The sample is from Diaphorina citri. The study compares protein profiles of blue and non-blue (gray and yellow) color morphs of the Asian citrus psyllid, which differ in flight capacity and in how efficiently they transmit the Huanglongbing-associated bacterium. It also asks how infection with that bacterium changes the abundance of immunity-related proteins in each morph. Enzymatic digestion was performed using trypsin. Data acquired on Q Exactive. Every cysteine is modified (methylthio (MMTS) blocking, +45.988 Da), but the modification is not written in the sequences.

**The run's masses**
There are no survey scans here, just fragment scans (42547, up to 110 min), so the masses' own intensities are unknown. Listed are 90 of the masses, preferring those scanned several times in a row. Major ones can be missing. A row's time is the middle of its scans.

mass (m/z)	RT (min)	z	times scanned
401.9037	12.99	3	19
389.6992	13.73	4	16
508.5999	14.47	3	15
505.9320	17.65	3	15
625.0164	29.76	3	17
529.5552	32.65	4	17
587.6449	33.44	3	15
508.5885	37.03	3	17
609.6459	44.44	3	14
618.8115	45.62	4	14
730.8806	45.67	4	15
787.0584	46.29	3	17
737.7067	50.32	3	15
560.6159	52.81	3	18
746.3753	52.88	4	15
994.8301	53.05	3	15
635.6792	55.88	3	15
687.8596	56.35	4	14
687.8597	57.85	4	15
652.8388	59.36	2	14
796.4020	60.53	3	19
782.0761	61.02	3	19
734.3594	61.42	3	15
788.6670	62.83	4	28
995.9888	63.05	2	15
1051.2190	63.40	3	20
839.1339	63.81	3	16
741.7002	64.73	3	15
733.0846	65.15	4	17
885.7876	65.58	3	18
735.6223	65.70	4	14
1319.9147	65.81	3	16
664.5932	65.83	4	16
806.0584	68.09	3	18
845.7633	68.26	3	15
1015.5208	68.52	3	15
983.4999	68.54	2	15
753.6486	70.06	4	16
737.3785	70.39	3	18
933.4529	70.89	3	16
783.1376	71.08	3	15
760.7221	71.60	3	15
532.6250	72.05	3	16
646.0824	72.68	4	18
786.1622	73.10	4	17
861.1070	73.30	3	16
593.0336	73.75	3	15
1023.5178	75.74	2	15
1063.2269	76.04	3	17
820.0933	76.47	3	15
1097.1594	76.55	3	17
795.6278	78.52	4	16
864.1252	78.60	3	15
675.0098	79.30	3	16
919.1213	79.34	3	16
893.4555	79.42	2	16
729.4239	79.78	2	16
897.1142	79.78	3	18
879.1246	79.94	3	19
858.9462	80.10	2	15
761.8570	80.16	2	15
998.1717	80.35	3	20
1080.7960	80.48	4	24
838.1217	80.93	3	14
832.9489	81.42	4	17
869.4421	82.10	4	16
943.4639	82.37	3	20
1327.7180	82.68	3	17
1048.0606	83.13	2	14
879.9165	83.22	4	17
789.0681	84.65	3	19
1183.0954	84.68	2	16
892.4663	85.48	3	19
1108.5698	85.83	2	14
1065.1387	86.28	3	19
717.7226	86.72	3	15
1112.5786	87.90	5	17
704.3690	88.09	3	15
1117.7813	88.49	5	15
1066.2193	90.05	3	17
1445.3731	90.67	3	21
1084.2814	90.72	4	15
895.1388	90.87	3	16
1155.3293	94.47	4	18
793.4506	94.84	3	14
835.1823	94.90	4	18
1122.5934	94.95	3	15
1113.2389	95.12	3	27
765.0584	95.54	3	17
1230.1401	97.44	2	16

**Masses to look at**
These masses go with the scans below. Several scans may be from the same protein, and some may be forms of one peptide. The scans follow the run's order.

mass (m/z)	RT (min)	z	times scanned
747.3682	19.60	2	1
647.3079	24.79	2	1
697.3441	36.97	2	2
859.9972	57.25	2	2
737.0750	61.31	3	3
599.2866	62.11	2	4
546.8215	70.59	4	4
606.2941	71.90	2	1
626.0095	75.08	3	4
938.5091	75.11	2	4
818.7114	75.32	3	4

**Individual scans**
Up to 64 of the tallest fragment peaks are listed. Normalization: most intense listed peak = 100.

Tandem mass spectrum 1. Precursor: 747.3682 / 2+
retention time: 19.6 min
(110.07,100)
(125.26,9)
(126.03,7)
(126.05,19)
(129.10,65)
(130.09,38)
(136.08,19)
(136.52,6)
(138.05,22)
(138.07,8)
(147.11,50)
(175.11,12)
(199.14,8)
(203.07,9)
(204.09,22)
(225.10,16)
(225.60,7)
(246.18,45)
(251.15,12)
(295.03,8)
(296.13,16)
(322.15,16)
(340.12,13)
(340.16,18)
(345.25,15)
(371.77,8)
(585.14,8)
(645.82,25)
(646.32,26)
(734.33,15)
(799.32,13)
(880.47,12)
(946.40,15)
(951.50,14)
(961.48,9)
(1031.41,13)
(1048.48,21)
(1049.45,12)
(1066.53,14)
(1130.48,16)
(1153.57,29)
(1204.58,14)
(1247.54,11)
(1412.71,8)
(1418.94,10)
Fragment matches: no ion series assigned
Candidate: not identified

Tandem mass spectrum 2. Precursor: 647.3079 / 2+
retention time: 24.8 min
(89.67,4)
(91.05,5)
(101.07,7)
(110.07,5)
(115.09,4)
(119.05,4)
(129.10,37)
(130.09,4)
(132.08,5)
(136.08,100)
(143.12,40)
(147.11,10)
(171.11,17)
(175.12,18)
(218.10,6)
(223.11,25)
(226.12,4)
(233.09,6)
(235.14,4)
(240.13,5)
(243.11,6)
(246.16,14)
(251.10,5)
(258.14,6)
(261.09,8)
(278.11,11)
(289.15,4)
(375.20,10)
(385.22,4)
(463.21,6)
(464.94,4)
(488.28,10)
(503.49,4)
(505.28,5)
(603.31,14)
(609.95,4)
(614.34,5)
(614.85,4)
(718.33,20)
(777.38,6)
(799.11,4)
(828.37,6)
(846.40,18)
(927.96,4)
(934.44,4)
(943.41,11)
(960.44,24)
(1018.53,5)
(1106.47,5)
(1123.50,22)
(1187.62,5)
Fragment matches: {"imm Y": 136.08, "a2": 143.12, "y8": 960.44, "y9": 1123.50, "y6": 718.33, "y7": 846.40, "y1": 175.12, "b2": 171.11, "y5": 603.31, "y2": 246.16, "internal-YN": 278.11, "y8-17": 943.41, "y3": 375.20, "y4": 488.28, "imm Q": 101.07, "internal-NQ": 243.11, "y7-18": 828.37, "y9-17": 1106.47}
Candidate: AVYNQDDLEAR (very strong)
Source protein: Probable hydroxyacid-oxoacid transhydrogenase, mitochondrial (LOC103512568, A0A1S3D6P1)

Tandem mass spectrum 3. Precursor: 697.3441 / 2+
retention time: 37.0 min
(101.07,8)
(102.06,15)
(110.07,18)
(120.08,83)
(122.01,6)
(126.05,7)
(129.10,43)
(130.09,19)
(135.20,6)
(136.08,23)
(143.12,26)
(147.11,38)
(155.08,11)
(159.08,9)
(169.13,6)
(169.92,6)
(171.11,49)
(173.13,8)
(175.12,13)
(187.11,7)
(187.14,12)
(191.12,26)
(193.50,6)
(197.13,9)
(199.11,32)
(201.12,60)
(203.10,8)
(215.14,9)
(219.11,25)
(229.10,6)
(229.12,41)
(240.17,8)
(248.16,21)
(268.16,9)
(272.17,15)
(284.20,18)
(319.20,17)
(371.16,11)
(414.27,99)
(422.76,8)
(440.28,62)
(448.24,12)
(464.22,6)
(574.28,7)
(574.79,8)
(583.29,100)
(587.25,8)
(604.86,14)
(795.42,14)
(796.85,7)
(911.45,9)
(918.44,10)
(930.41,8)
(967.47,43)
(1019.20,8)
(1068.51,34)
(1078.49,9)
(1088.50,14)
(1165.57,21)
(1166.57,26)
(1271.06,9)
Fragment matches: {"y11(2+)": 583.29, "imm F": 120.08, "a2": 201.12, "internal-PT-28": 171.11, "y9": 967.47, "y1-18": 129.10, "b2": 229.12, "y1": 147.11, "y10": 1068.51, "internal-PT": 199.11, "y11+i": 1166.57, "y11": 1165.57, "y2": 248.16, "y1-17": 130.09, "y3": 319.20, "imm E": 102.06, "y7": 795.42, "y4": 448.24, "internal-PTGD": 371.16, "internal-TG": 159.08, "y11-18(2+)+i": 574.79, "y11-18(2+)": 574.28}
Candidate: VEPTGDSFLEATK (very strong)
Source protein: Probable hydroxyacid-oxoacid transhydrogenase, mitochondrial (LOC103512568, A0A1S3D6P1)

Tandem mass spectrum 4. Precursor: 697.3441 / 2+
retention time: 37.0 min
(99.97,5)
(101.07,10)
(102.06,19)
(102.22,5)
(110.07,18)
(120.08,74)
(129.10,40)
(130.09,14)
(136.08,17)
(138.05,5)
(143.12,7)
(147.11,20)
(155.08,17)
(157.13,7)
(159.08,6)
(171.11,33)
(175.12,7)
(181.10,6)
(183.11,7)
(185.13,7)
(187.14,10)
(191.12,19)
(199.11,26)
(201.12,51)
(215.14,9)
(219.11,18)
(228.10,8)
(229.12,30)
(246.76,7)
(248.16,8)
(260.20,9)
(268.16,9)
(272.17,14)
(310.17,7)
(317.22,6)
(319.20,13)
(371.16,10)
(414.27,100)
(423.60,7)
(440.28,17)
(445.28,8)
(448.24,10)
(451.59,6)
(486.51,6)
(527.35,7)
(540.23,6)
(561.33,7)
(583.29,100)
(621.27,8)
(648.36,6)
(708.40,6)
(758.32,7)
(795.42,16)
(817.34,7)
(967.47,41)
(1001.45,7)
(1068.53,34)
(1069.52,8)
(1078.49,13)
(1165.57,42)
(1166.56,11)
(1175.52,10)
The same precursor as scan 3 and at about the same time. The peaks in common include scan 3's y2, y3, y4, y7, y9, y10, y11 and y11(2+).
Fragment matches: {"y11(2+)": 583.29, "imm F": 120.08, "a2": 201.12, "y11": 1165.57, "y9": 967.47, "y1-18": 129.10, "y10": 1068.53, "internal-PT-28": 171.11, "b2": 229.12, "internal-PT": 199.11, "y1": 147.11, "imm E": 102.06, "y7": 795.42, "y1-17": 130.09, "y3": 319.20, "internal-PTGD": 371.16, "y4": 448.24, "y2": 248.16, "y5": 561.33, "internal-PT-18": 181.10, "y6": 708.40, "internal-TG": 159.08}
Candidate: VEPTGDSFLEATK (very strong)
Source protein: Probable hydroxyacid-oxoacid transhydrogenase, mitochondrial (LOC103512568, A0A1S3D6P1)

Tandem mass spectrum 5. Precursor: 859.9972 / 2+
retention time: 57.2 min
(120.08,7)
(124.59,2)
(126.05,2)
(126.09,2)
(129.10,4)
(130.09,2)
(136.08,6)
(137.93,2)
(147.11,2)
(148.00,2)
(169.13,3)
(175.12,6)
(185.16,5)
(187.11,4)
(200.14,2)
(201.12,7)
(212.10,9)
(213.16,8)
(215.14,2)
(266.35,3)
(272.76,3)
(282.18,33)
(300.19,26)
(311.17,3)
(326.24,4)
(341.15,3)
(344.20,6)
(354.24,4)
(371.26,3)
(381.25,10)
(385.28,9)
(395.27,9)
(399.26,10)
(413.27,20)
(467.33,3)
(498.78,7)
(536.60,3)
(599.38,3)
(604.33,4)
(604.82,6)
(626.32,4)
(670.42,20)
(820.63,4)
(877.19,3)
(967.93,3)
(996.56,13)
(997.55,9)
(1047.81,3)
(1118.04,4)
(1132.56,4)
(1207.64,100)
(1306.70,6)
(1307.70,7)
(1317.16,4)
Fragment matches: {"y11": 1207.64, "b3-18": 282.18, "b3": 300.19, "b4": 413.27, "y6": 670.42, "y9": 996.56, "internal-SVLV": 399.26, "a4": 385.28, "internal-PN": 212.10, "b4-18": 395.27, "internal-VL": 213.16, "y9(2+)": 498.78, "b2": 201.12, "y12+i": 1307.70, "y1": 175.12, "y11(2+)+i": 604.82, "y12": 1306.70, "internal-VL-28": 185.16, "y11(2+)": 604.33, "internal-SV": 187.11, "y5": 599.38, "internal-VPN": 311.17, "internal-TI": 215.14}
Candidate: LSVLVPNPNDAPTIIR (very strong)
Source protein: Pyrroline-5-carboxylate reductase (LOC103505866, A0A1S3CV63)

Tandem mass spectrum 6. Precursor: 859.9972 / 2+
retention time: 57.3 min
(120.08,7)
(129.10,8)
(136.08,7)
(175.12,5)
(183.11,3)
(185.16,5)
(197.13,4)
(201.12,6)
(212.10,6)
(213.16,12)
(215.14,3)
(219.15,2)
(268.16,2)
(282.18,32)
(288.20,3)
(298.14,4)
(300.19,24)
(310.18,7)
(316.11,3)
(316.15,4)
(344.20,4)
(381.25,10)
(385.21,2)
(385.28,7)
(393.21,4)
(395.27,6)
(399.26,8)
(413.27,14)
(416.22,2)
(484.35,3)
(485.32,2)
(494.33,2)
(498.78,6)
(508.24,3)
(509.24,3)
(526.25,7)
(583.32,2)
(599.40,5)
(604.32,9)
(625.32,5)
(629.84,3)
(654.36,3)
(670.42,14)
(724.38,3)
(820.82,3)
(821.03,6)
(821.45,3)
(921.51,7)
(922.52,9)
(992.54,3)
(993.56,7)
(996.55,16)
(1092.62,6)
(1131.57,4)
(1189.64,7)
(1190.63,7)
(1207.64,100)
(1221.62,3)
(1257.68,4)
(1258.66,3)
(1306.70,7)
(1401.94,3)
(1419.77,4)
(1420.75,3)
The same precursor as scan 5 and at about the same time. The peaks in common include that scan's y1, y5, y6, y9, y9(2+), y11, y11(2+) and y12.
Fragment matches: {"y11": 1207.64, "b3-18": 282.18, "b3": 300.19, "y9": 996.55, "y6": 670.42, "b4": 413.27, "internal-VL": 213.16, "y11(2+)": 604.32, "internal-SVLV": 399.26, "a4": 385.28, "y12": 1306.70, "y11-17": 1190.63, "y11-18": 1189.64, "b2": 201.12, "b4-18": 395.27, "internal-PN": 212.10, "y9(2+)": 498.78, "internal-VL-28": 185.16, "y5": 599.40, "y1": 175.12, "internal-VP": 197.13, "y13": 1419.77, "b2-18": 183.11, "internal-TI": 215.14, "y2": 288.20, "b5-18": 494.33, "y4-17": 485.32}
Candidate: LSVLVPNPNDAPTIIR (very strong)
Source protein: Pyrroline-5-carboxylate reductase (LOC103505866, A0A1S3CV63)

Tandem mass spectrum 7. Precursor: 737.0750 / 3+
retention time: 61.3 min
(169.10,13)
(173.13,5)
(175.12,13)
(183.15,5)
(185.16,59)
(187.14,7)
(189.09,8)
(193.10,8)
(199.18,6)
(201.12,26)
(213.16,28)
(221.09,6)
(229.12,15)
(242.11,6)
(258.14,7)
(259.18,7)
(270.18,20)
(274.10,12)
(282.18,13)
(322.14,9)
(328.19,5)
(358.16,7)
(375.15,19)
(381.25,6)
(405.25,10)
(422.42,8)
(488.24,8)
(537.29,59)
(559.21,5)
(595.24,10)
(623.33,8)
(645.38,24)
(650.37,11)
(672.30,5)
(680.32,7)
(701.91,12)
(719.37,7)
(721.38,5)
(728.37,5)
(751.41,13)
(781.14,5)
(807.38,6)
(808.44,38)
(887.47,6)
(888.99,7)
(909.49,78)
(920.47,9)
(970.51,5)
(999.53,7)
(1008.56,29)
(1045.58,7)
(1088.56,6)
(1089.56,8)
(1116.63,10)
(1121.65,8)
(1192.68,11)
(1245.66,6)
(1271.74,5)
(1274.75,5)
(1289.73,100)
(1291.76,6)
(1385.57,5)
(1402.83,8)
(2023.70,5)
Fragment matches: {"y12": 1289.73, "y8": 909.49, "a2": 185.16, "y4": 537.29, "y7": 808.44, "y9": 1008.56, "b2": 213.16, "internal-VT": 201.12, "y12(2+)": 645.38, "b3": 270.18, "internal-TSAD": 375.15, "internal-DI": 229.12, "y1": 175.12, "internal-PA": 169.10, "y6": 751.41, "internal-IPA": 282.18, "internal-SAD": 274.10, "y13(2+)": 701.91, "y11": 1192.68, "y5": 650.37, "b9": 920.47, "internal-GYT": 322.14, "internal-GY-28": 193.10, "internal-TS": 189.09, "y10": 1121.65, "y13": 1402.83, "y17(2+)": 888.99, "internal-VTG": 258.14, "internal-GY": 221.09, "b8": 807.38, "internal-PALV": 381.25, "b11": 1088.56, "y12-18": 1271.74, "y18(2+)": 970.51, "internal-VT-28": 173.13}
Candidate: VLGYTSADIPALVTGTLPQHR (very strong)
Source protein: Probable hydroxyacid-oxoacid transhydrogenase, mitochondrial (LOC103512568, A0A1S3D6P1)

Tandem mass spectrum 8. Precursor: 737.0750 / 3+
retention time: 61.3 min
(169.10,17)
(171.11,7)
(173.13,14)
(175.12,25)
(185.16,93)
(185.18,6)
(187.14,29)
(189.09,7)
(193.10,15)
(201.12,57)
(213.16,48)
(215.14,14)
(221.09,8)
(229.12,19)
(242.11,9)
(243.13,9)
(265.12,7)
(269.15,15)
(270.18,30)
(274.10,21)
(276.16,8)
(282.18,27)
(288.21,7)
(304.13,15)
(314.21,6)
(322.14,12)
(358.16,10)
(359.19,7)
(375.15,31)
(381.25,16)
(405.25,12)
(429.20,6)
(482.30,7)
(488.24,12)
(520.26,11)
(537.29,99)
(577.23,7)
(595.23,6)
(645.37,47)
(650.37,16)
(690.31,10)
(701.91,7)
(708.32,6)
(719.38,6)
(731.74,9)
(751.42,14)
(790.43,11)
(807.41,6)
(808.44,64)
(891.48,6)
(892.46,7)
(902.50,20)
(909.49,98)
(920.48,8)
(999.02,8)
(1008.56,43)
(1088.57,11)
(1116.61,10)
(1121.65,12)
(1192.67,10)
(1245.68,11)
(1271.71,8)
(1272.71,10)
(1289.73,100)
Same precursor as scan 7 and at about the same time. The peaks in common include scan 7's y7, y8, y9, y10, y11, y12, y12(2+) and y13(2+).
Fragment matches: {"y12": 1289.73, "y4": 537.29, "y8": 909.49, "a2": 185.16, "y7": 808.44, "internal-VT": 201.12, "b2": 213.16, "y12(2+)": 645.37, "y9": 1008.56, "internal-TSAD": 375.15, "b3": 270.18, "internal-TL-28": 187.14, "internal-IPA": 282.18, "y1": 175.12, "internal-SAD": 274.10, "internal-DI": 229.12, "internal-PA": 169.10, "y5": 650.37, "internal-PALV": 381.25, "internal-GYT-18": 304.13, "internal-GY-28": 193.10, "y4(2+)": 269.15, "internal-TL": 215.14, "internal-VT-28": 173.13, "y6": 751.42, "internal-GYT": 322.14, "y10": 1121.65, "b11": 1088.57, "y7-18": 790.43, "y4-17": 520.26, "y11": 1192.67, "y12-17": 1272.71, "internal-GY": 221.09, "b9": 920.48, "y12-18": 1271.71, "y19(2+)": 999.02, "internal-YT": 265.12, "internal-VTGT": 359.19, "y13(2+)": 701.91, "internal-TS": 189.09, "internal-LG": 171.11, "internal-PALVT": 482.30, "y8-17": 892.46, "internal-LVT": 314.21, "y8-18": 891.48}
Candidate: VLGYTSADIPALVTGTLPQHR (very strong)
Source protein: Probable hydroxyacid-oxoacid transhydrogenase, mitochondrial (LOC103512568, A0A1S3D6P1)

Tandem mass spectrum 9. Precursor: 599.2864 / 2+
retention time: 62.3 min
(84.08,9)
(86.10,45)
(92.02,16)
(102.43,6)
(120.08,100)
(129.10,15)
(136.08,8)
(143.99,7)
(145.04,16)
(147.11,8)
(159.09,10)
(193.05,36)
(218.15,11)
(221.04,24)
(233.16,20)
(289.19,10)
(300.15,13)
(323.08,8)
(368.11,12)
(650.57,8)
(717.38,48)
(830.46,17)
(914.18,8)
Fragment matches: {"imm F": 120.08, "y7": 717.38, "imm L/I": 86.10, "a2": 193.05, "b2": 221.04, "y8": 830.46, "y1-18": 129.10, "internal-IDA": 300.15, "b3": 368.11, "y2": 218.15, "y3": 289.19, "imm K-17": 84.08, "y1": 147.11}
Candidate: CAFIDAIEAAK (very strong)
Source protein: Pyrroline-5-carboxylate reductase (LOC103505866, A0A1S3CV63)

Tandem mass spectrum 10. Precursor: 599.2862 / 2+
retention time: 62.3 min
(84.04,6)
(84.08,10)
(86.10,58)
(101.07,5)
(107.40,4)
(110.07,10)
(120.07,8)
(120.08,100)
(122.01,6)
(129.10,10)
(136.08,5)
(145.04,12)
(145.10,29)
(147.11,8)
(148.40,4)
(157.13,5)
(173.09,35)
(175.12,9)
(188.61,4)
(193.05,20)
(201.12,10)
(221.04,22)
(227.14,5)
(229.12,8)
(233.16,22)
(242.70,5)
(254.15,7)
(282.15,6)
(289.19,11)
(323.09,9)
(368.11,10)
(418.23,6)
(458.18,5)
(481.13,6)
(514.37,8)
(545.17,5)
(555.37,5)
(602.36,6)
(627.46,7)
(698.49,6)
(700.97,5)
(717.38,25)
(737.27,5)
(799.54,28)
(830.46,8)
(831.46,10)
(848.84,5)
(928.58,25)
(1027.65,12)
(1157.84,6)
The same precursor as scan 9 and at about the same time. Recurring here: that scan's b2, b3, y1, y3, y7 and y8.
Fragment matches: {"imm F": 120.08, "imm L/I": 86.10, "y7": 717.38, "b2": 221.04, "a2": 193.05, "y3": 289.19, "y2-17": 201.12, "b3": 368.11, "imm K-17": 84.08, "y1-18": 129.10, "y1": 147.11, "y8": 830.46, "internal-ID": 229.12, "y4": 418.23, "imm E-18": 84.04, "y6": 602.36, "a1": 122.01}
Candidate: CAFIDAIEAAK (very strong)
Source protein: Pyrroline-5-carboxylate reductase (LOC103505866, A0A1S3CV63)

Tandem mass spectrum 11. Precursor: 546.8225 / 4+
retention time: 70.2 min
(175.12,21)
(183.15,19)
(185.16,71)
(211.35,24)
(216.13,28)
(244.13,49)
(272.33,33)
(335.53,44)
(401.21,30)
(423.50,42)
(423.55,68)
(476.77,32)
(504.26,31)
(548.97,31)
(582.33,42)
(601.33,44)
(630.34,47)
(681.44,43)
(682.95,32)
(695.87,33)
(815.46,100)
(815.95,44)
Fragment matches: {"y7": 815.46, "y11-18(2+)": 630.34, "y5": 601.33, "b7": 681.44, "y8(2+)": 476.77, "y3": 401.21, "y1": 175.12}
Candidate: ALKPTLGLIDPLHTLSLPER (strong)
Source protein: Probable hydroxyacid-oxoacid transhydrogenase, mitochondrial (LOC103512568, A0A1S3D6P1)

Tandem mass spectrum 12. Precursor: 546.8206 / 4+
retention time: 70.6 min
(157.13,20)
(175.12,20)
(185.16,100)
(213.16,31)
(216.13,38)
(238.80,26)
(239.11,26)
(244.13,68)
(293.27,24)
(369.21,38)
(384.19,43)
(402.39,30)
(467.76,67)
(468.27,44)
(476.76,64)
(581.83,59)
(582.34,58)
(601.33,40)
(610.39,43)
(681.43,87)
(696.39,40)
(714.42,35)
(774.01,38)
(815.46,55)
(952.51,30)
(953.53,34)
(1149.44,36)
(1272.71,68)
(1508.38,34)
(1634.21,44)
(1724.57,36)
Same precursor as scan 11 and at about the same time. Recurring here: scan 11's b7, y1, y5, y7 and y8(2+).
Fragment matches: {"b7": 681.43, "y8-18(2+)": 467.76, "y8(2+)": 476.76, "y10(2+)": 581.83, "y7": 815.46, "y3-17": 384.19, "y6-18": 696.39, "y5": 601.33, "internal-PTLG": 369.21, "y6": 714.42, "y8": 952.51, "internal-HT": 239.11, "a2": 157.13, "y1": 175.12}
Candidate: ALKPTLGLIDPLHTLSLPER (strong)
Source protein: Probable hydroxyacid-oxoacid transhydrogenase, mitochondrial (LOC103512568, A0A1S3D6P1)

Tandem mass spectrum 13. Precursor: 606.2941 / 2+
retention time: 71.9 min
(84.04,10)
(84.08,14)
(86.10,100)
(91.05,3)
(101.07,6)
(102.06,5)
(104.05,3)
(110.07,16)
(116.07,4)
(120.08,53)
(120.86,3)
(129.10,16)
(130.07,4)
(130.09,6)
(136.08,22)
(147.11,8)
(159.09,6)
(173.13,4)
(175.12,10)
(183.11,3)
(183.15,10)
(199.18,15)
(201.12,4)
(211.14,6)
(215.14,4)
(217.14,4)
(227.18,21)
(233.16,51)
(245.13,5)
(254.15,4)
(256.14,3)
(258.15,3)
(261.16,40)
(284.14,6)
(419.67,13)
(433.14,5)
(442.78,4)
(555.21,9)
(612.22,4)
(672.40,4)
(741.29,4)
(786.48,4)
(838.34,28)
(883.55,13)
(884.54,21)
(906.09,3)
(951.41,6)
Fragment matches: {"imm L/I": 86.10, "imm F": 120.08, "a2": 233.16, "b2": 261.16, "y6": 838.34, "y1-18": 129.10, "imm K-17": 84.08, "y6(2+)": 419.67, "imm Q-17": 84.04, "internal-LP-28": 183.15, "y4": 555.21, "y1": 147.11, "imm Q": 101.07, "internal-LP": 211.14, "y1-17": 130.09, "internal-PW": 284.14, "imm W": 159.09, "internal-PWC": 433.14, "y5": 741.29, "internal-PW-28": 256.14, "y2-17": 258.15, "imm M": 104.05}
Candidate: IFLPWCMQK (very strong)
Source protein: D-aspartate oxidase-like isoform X1 (LOC103517161, A0A1S4EL47)

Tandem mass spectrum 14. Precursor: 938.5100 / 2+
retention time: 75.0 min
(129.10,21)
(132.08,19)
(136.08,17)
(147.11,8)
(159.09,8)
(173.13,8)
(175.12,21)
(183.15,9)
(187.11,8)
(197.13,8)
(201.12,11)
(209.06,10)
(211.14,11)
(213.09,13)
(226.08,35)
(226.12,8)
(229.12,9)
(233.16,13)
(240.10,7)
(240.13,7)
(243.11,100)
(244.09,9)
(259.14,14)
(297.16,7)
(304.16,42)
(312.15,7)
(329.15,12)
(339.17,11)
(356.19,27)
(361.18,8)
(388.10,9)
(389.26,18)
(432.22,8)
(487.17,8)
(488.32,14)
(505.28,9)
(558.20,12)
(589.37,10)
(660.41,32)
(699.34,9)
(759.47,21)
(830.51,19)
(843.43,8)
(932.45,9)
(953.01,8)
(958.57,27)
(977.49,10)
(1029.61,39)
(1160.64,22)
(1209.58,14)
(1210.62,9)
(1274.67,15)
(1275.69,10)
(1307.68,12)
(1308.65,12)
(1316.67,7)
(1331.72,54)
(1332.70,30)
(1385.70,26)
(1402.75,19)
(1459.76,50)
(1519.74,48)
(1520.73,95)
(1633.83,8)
Fragment matches: {"internal-AGN": 243.11, "y13": 1331.72, "y15": 1459.76, "b3": 304.16, "y10": 1029.61, "y6": 660.41, "y9": 958.57, "y14-17": 1385.70, "y11": 1160.64, "y1": 175.12, "y7": 759.47, "a2": 129.10, "y14": 1402.75, "y8": 830.51, "y12": 1274.67, "y4": 488.32, "y5": 589.37, "b8-17": 699.34}
Candidate: VGFIGAGNMAQAVATSLIR (very strong)
Source protein: Pyrroline-5-carboxylate reductase (LOC103505866, A0A1S3CV63)

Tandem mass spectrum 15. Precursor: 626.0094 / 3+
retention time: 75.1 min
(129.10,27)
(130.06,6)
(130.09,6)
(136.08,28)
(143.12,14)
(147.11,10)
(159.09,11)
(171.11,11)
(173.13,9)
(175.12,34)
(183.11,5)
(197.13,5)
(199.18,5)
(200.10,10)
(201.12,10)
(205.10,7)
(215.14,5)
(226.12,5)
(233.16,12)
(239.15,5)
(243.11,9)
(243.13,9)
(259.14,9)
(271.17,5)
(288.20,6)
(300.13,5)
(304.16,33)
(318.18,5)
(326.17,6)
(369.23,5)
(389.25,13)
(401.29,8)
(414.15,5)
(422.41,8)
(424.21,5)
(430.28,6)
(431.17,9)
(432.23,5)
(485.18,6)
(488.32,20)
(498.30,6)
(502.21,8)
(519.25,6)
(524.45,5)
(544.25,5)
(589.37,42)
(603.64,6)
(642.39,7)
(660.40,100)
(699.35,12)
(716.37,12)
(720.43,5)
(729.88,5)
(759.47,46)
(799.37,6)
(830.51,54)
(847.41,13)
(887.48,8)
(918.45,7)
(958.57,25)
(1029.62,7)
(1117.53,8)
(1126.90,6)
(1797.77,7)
Same neutral mass as scan 14, at another charge and at about the same time. Shared peaks include that scan's b3, y1, y4, y5, y6, y7, y8 and y9.
Fragment matches: {"y6": 660.40, "y8": 830.51, "y7": 759.47, "y5": 589.37, "y1": 175.12, "b3": 304.16, "a2": 129.10, "y9": 958.57, "y4": 488.32, "internal-IG-28": 143.12, "b9": 847.41, "b8": 716.37, "b8-17": 699.35, "internal-IG": 171.11, "internal-SL": 201.12, "internal-AQ": 200.10, "internal-SL-28": 173.13, "internal-AGN": 243.11, "b12": 1117.53, "y3": 401.29, "y6-18": 642.39, "internal-GF": 205.10, "b10": 918.45, "y2": 288.20, "y2-17": 271.17, "internal-SL-18": 183.11, "internal-GFI": 318.18}
Candidate: VGFIGAGNMAQAVATSLIR (very strong)
Source protein: Pyrroline-5-carboxylate reductase (LOC103505866, A0A1S3CV63)

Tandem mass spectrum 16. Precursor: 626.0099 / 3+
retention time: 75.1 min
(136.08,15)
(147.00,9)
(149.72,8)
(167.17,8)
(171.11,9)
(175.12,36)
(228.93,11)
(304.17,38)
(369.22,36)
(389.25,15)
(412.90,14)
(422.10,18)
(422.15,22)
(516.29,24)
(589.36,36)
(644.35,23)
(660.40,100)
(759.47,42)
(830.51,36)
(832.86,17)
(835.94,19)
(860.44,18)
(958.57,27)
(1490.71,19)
The same precursor as scan 15 and at about the same time. Recurring here: that scan's b3, y1, y5, y6, y7, y8 and y9.
Fragment matches: {"y6": 660.40, "y7": 759.47, "b3": 304.17, "y1": 175.12, "y5": 589.36, "y8": 830.51, "y9": 958.57, "internal-IG": 171.11}
Candidate: VGFIGAGNMAQAVATSLIR (strong)
Source protein: Pyrroline-5-carboxylate reductase (LOC103505866, A0A1S3CV63)

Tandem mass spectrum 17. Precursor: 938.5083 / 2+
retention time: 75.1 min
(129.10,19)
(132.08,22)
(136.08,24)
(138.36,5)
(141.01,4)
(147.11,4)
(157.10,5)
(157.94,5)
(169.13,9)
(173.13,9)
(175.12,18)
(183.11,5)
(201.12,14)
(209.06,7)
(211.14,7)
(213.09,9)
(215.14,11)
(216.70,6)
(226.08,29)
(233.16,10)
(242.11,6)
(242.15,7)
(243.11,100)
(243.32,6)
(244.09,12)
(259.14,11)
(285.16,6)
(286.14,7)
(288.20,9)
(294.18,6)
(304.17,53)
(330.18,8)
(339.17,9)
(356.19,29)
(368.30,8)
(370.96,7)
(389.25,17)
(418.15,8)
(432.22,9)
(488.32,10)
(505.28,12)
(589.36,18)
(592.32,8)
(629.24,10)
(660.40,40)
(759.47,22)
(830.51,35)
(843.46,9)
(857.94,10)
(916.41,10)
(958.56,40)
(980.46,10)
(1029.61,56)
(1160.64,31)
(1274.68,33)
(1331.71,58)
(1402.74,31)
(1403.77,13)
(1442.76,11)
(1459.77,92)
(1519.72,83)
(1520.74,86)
Same precursor as scan 14 and at about the same time. Shared peaks include scan 14's y8, y9, y10, y11, y12, y13, y14 and y15.
Fragment matches: {"internal-AGN": 243.11, "y15": 1459.77, "y13": 1331.71, "y10": 1029.61, "b3": 304.17, "y9": 958.56, "y6": 660.40, "y8": 830.51, "y12": 1274.68, "y14": 1402.74, "y11": 1160.64, "y7": 759.47, "a2": 129.10, "y5": 589.36, "y1": 175.12, "internal-SL": 201.12, "y4": 488.32, "y2": 288.20, "internal-SL-28": 173.13, "internal-IGA": 242.15, "internal-SL-18": 183.11, "b2": 157.10}
Candidate: VGFIGAGNMAQAVATSLIR (very strong)
Source protein: Pyrroline-5-carboxylate reductase (LOC103505866, A0A1S3CV63)

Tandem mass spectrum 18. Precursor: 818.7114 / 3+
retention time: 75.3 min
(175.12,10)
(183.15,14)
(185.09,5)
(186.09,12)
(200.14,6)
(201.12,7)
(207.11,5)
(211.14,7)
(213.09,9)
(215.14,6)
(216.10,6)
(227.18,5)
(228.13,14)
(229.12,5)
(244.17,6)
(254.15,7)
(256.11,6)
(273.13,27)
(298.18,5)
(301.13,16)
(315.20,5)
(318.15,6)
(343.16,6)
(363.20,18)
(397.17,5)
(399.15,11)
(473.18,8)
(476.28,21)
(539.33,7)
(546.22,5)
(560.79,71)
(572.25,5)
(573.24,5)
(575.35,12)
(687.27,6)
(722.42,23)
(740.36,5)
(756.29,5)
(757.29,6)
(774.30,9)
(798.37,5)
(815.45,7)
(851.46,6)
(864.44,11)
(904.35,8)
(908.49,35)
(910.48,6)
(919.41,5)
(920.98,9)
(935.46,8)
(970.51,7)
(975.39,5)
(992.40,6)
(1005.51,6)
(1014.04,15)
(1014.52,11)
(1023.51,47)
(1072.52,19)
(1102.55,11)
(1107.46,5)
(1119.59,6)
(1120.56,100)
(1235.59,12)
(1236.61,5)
Fragment matches: no ion series assigned
Candidate: no confident match

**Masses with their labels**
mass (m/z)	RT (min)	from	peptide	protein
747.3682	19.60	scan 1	no label	-
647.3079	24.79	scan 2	AVYNQDDLEAR	Probable hydroxyacid-oxoacid transhydrogenase, mitochondrial (A0A1S3D6P1)
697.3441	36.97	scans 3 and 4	VEPTGDSFLEATK	Probable hydroxyacid-oxoacid transhydrogenase, mitochondrial (A0A1S3D6P1)
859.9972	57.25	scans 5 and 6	LSVLVPNPNDAPTIIR	Pyrroline-5-carboxylate reductase (A0A1S3CV63)
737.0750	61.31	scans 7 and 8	VLGYTSADIPALVTGTLPQHR	Probable hydroxyacid-oxoacid transhydrogenase, mitochondrial (A0A1S3D6P1)
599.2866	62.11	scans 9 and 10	CAFIDAIEAAK	Pyrroline-5-carboxylate reductase (A0A1S3CV63)
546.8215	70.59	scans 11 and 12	ALKPTLGLIDPLHTLSLPER	Probable hydroxyacid-oxoacid transhydrogenase, mitochondrial (A0A1S3D6P1)
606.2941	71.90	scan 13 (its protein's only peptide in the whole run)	IFLPWCMQK	D-aspartate oxidase-like isoform X1 (A0A1S4EL47) (rests on one peptide)
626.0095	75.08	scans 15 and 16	VGFIGAGNMAQAVATSLIR	Pyrroline-5-carboxylate reductase (A0A1S3CV63)
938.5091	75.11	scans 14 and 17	VGFIGAGNMAQAVATSLIR	Pyrroline-5-carboxylate reductase (A0A1S3CV63)
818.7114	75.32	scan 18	no label	-

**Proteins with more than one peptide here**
- Scans 2, 3, 4, 7, 8, 11 and 12: 4 peptides of Probable hydroxyacid-oxoacid transhydrogenase, mitochondrial (LOC103512568, A0A1S3D6P1). These scans cover residues 113-125, 216-235, 298-308 and 423-443 of its 468 residues.
- Scans 5, 6, 9, 10, 14, 15, 16 and 17: 3 peptides of Pyrroline-5-carboxylate reductase (LOC103505866, A0A1S3CV63). These scans cover residues 66-84, 172-187 and 330-340 of its 353 residues.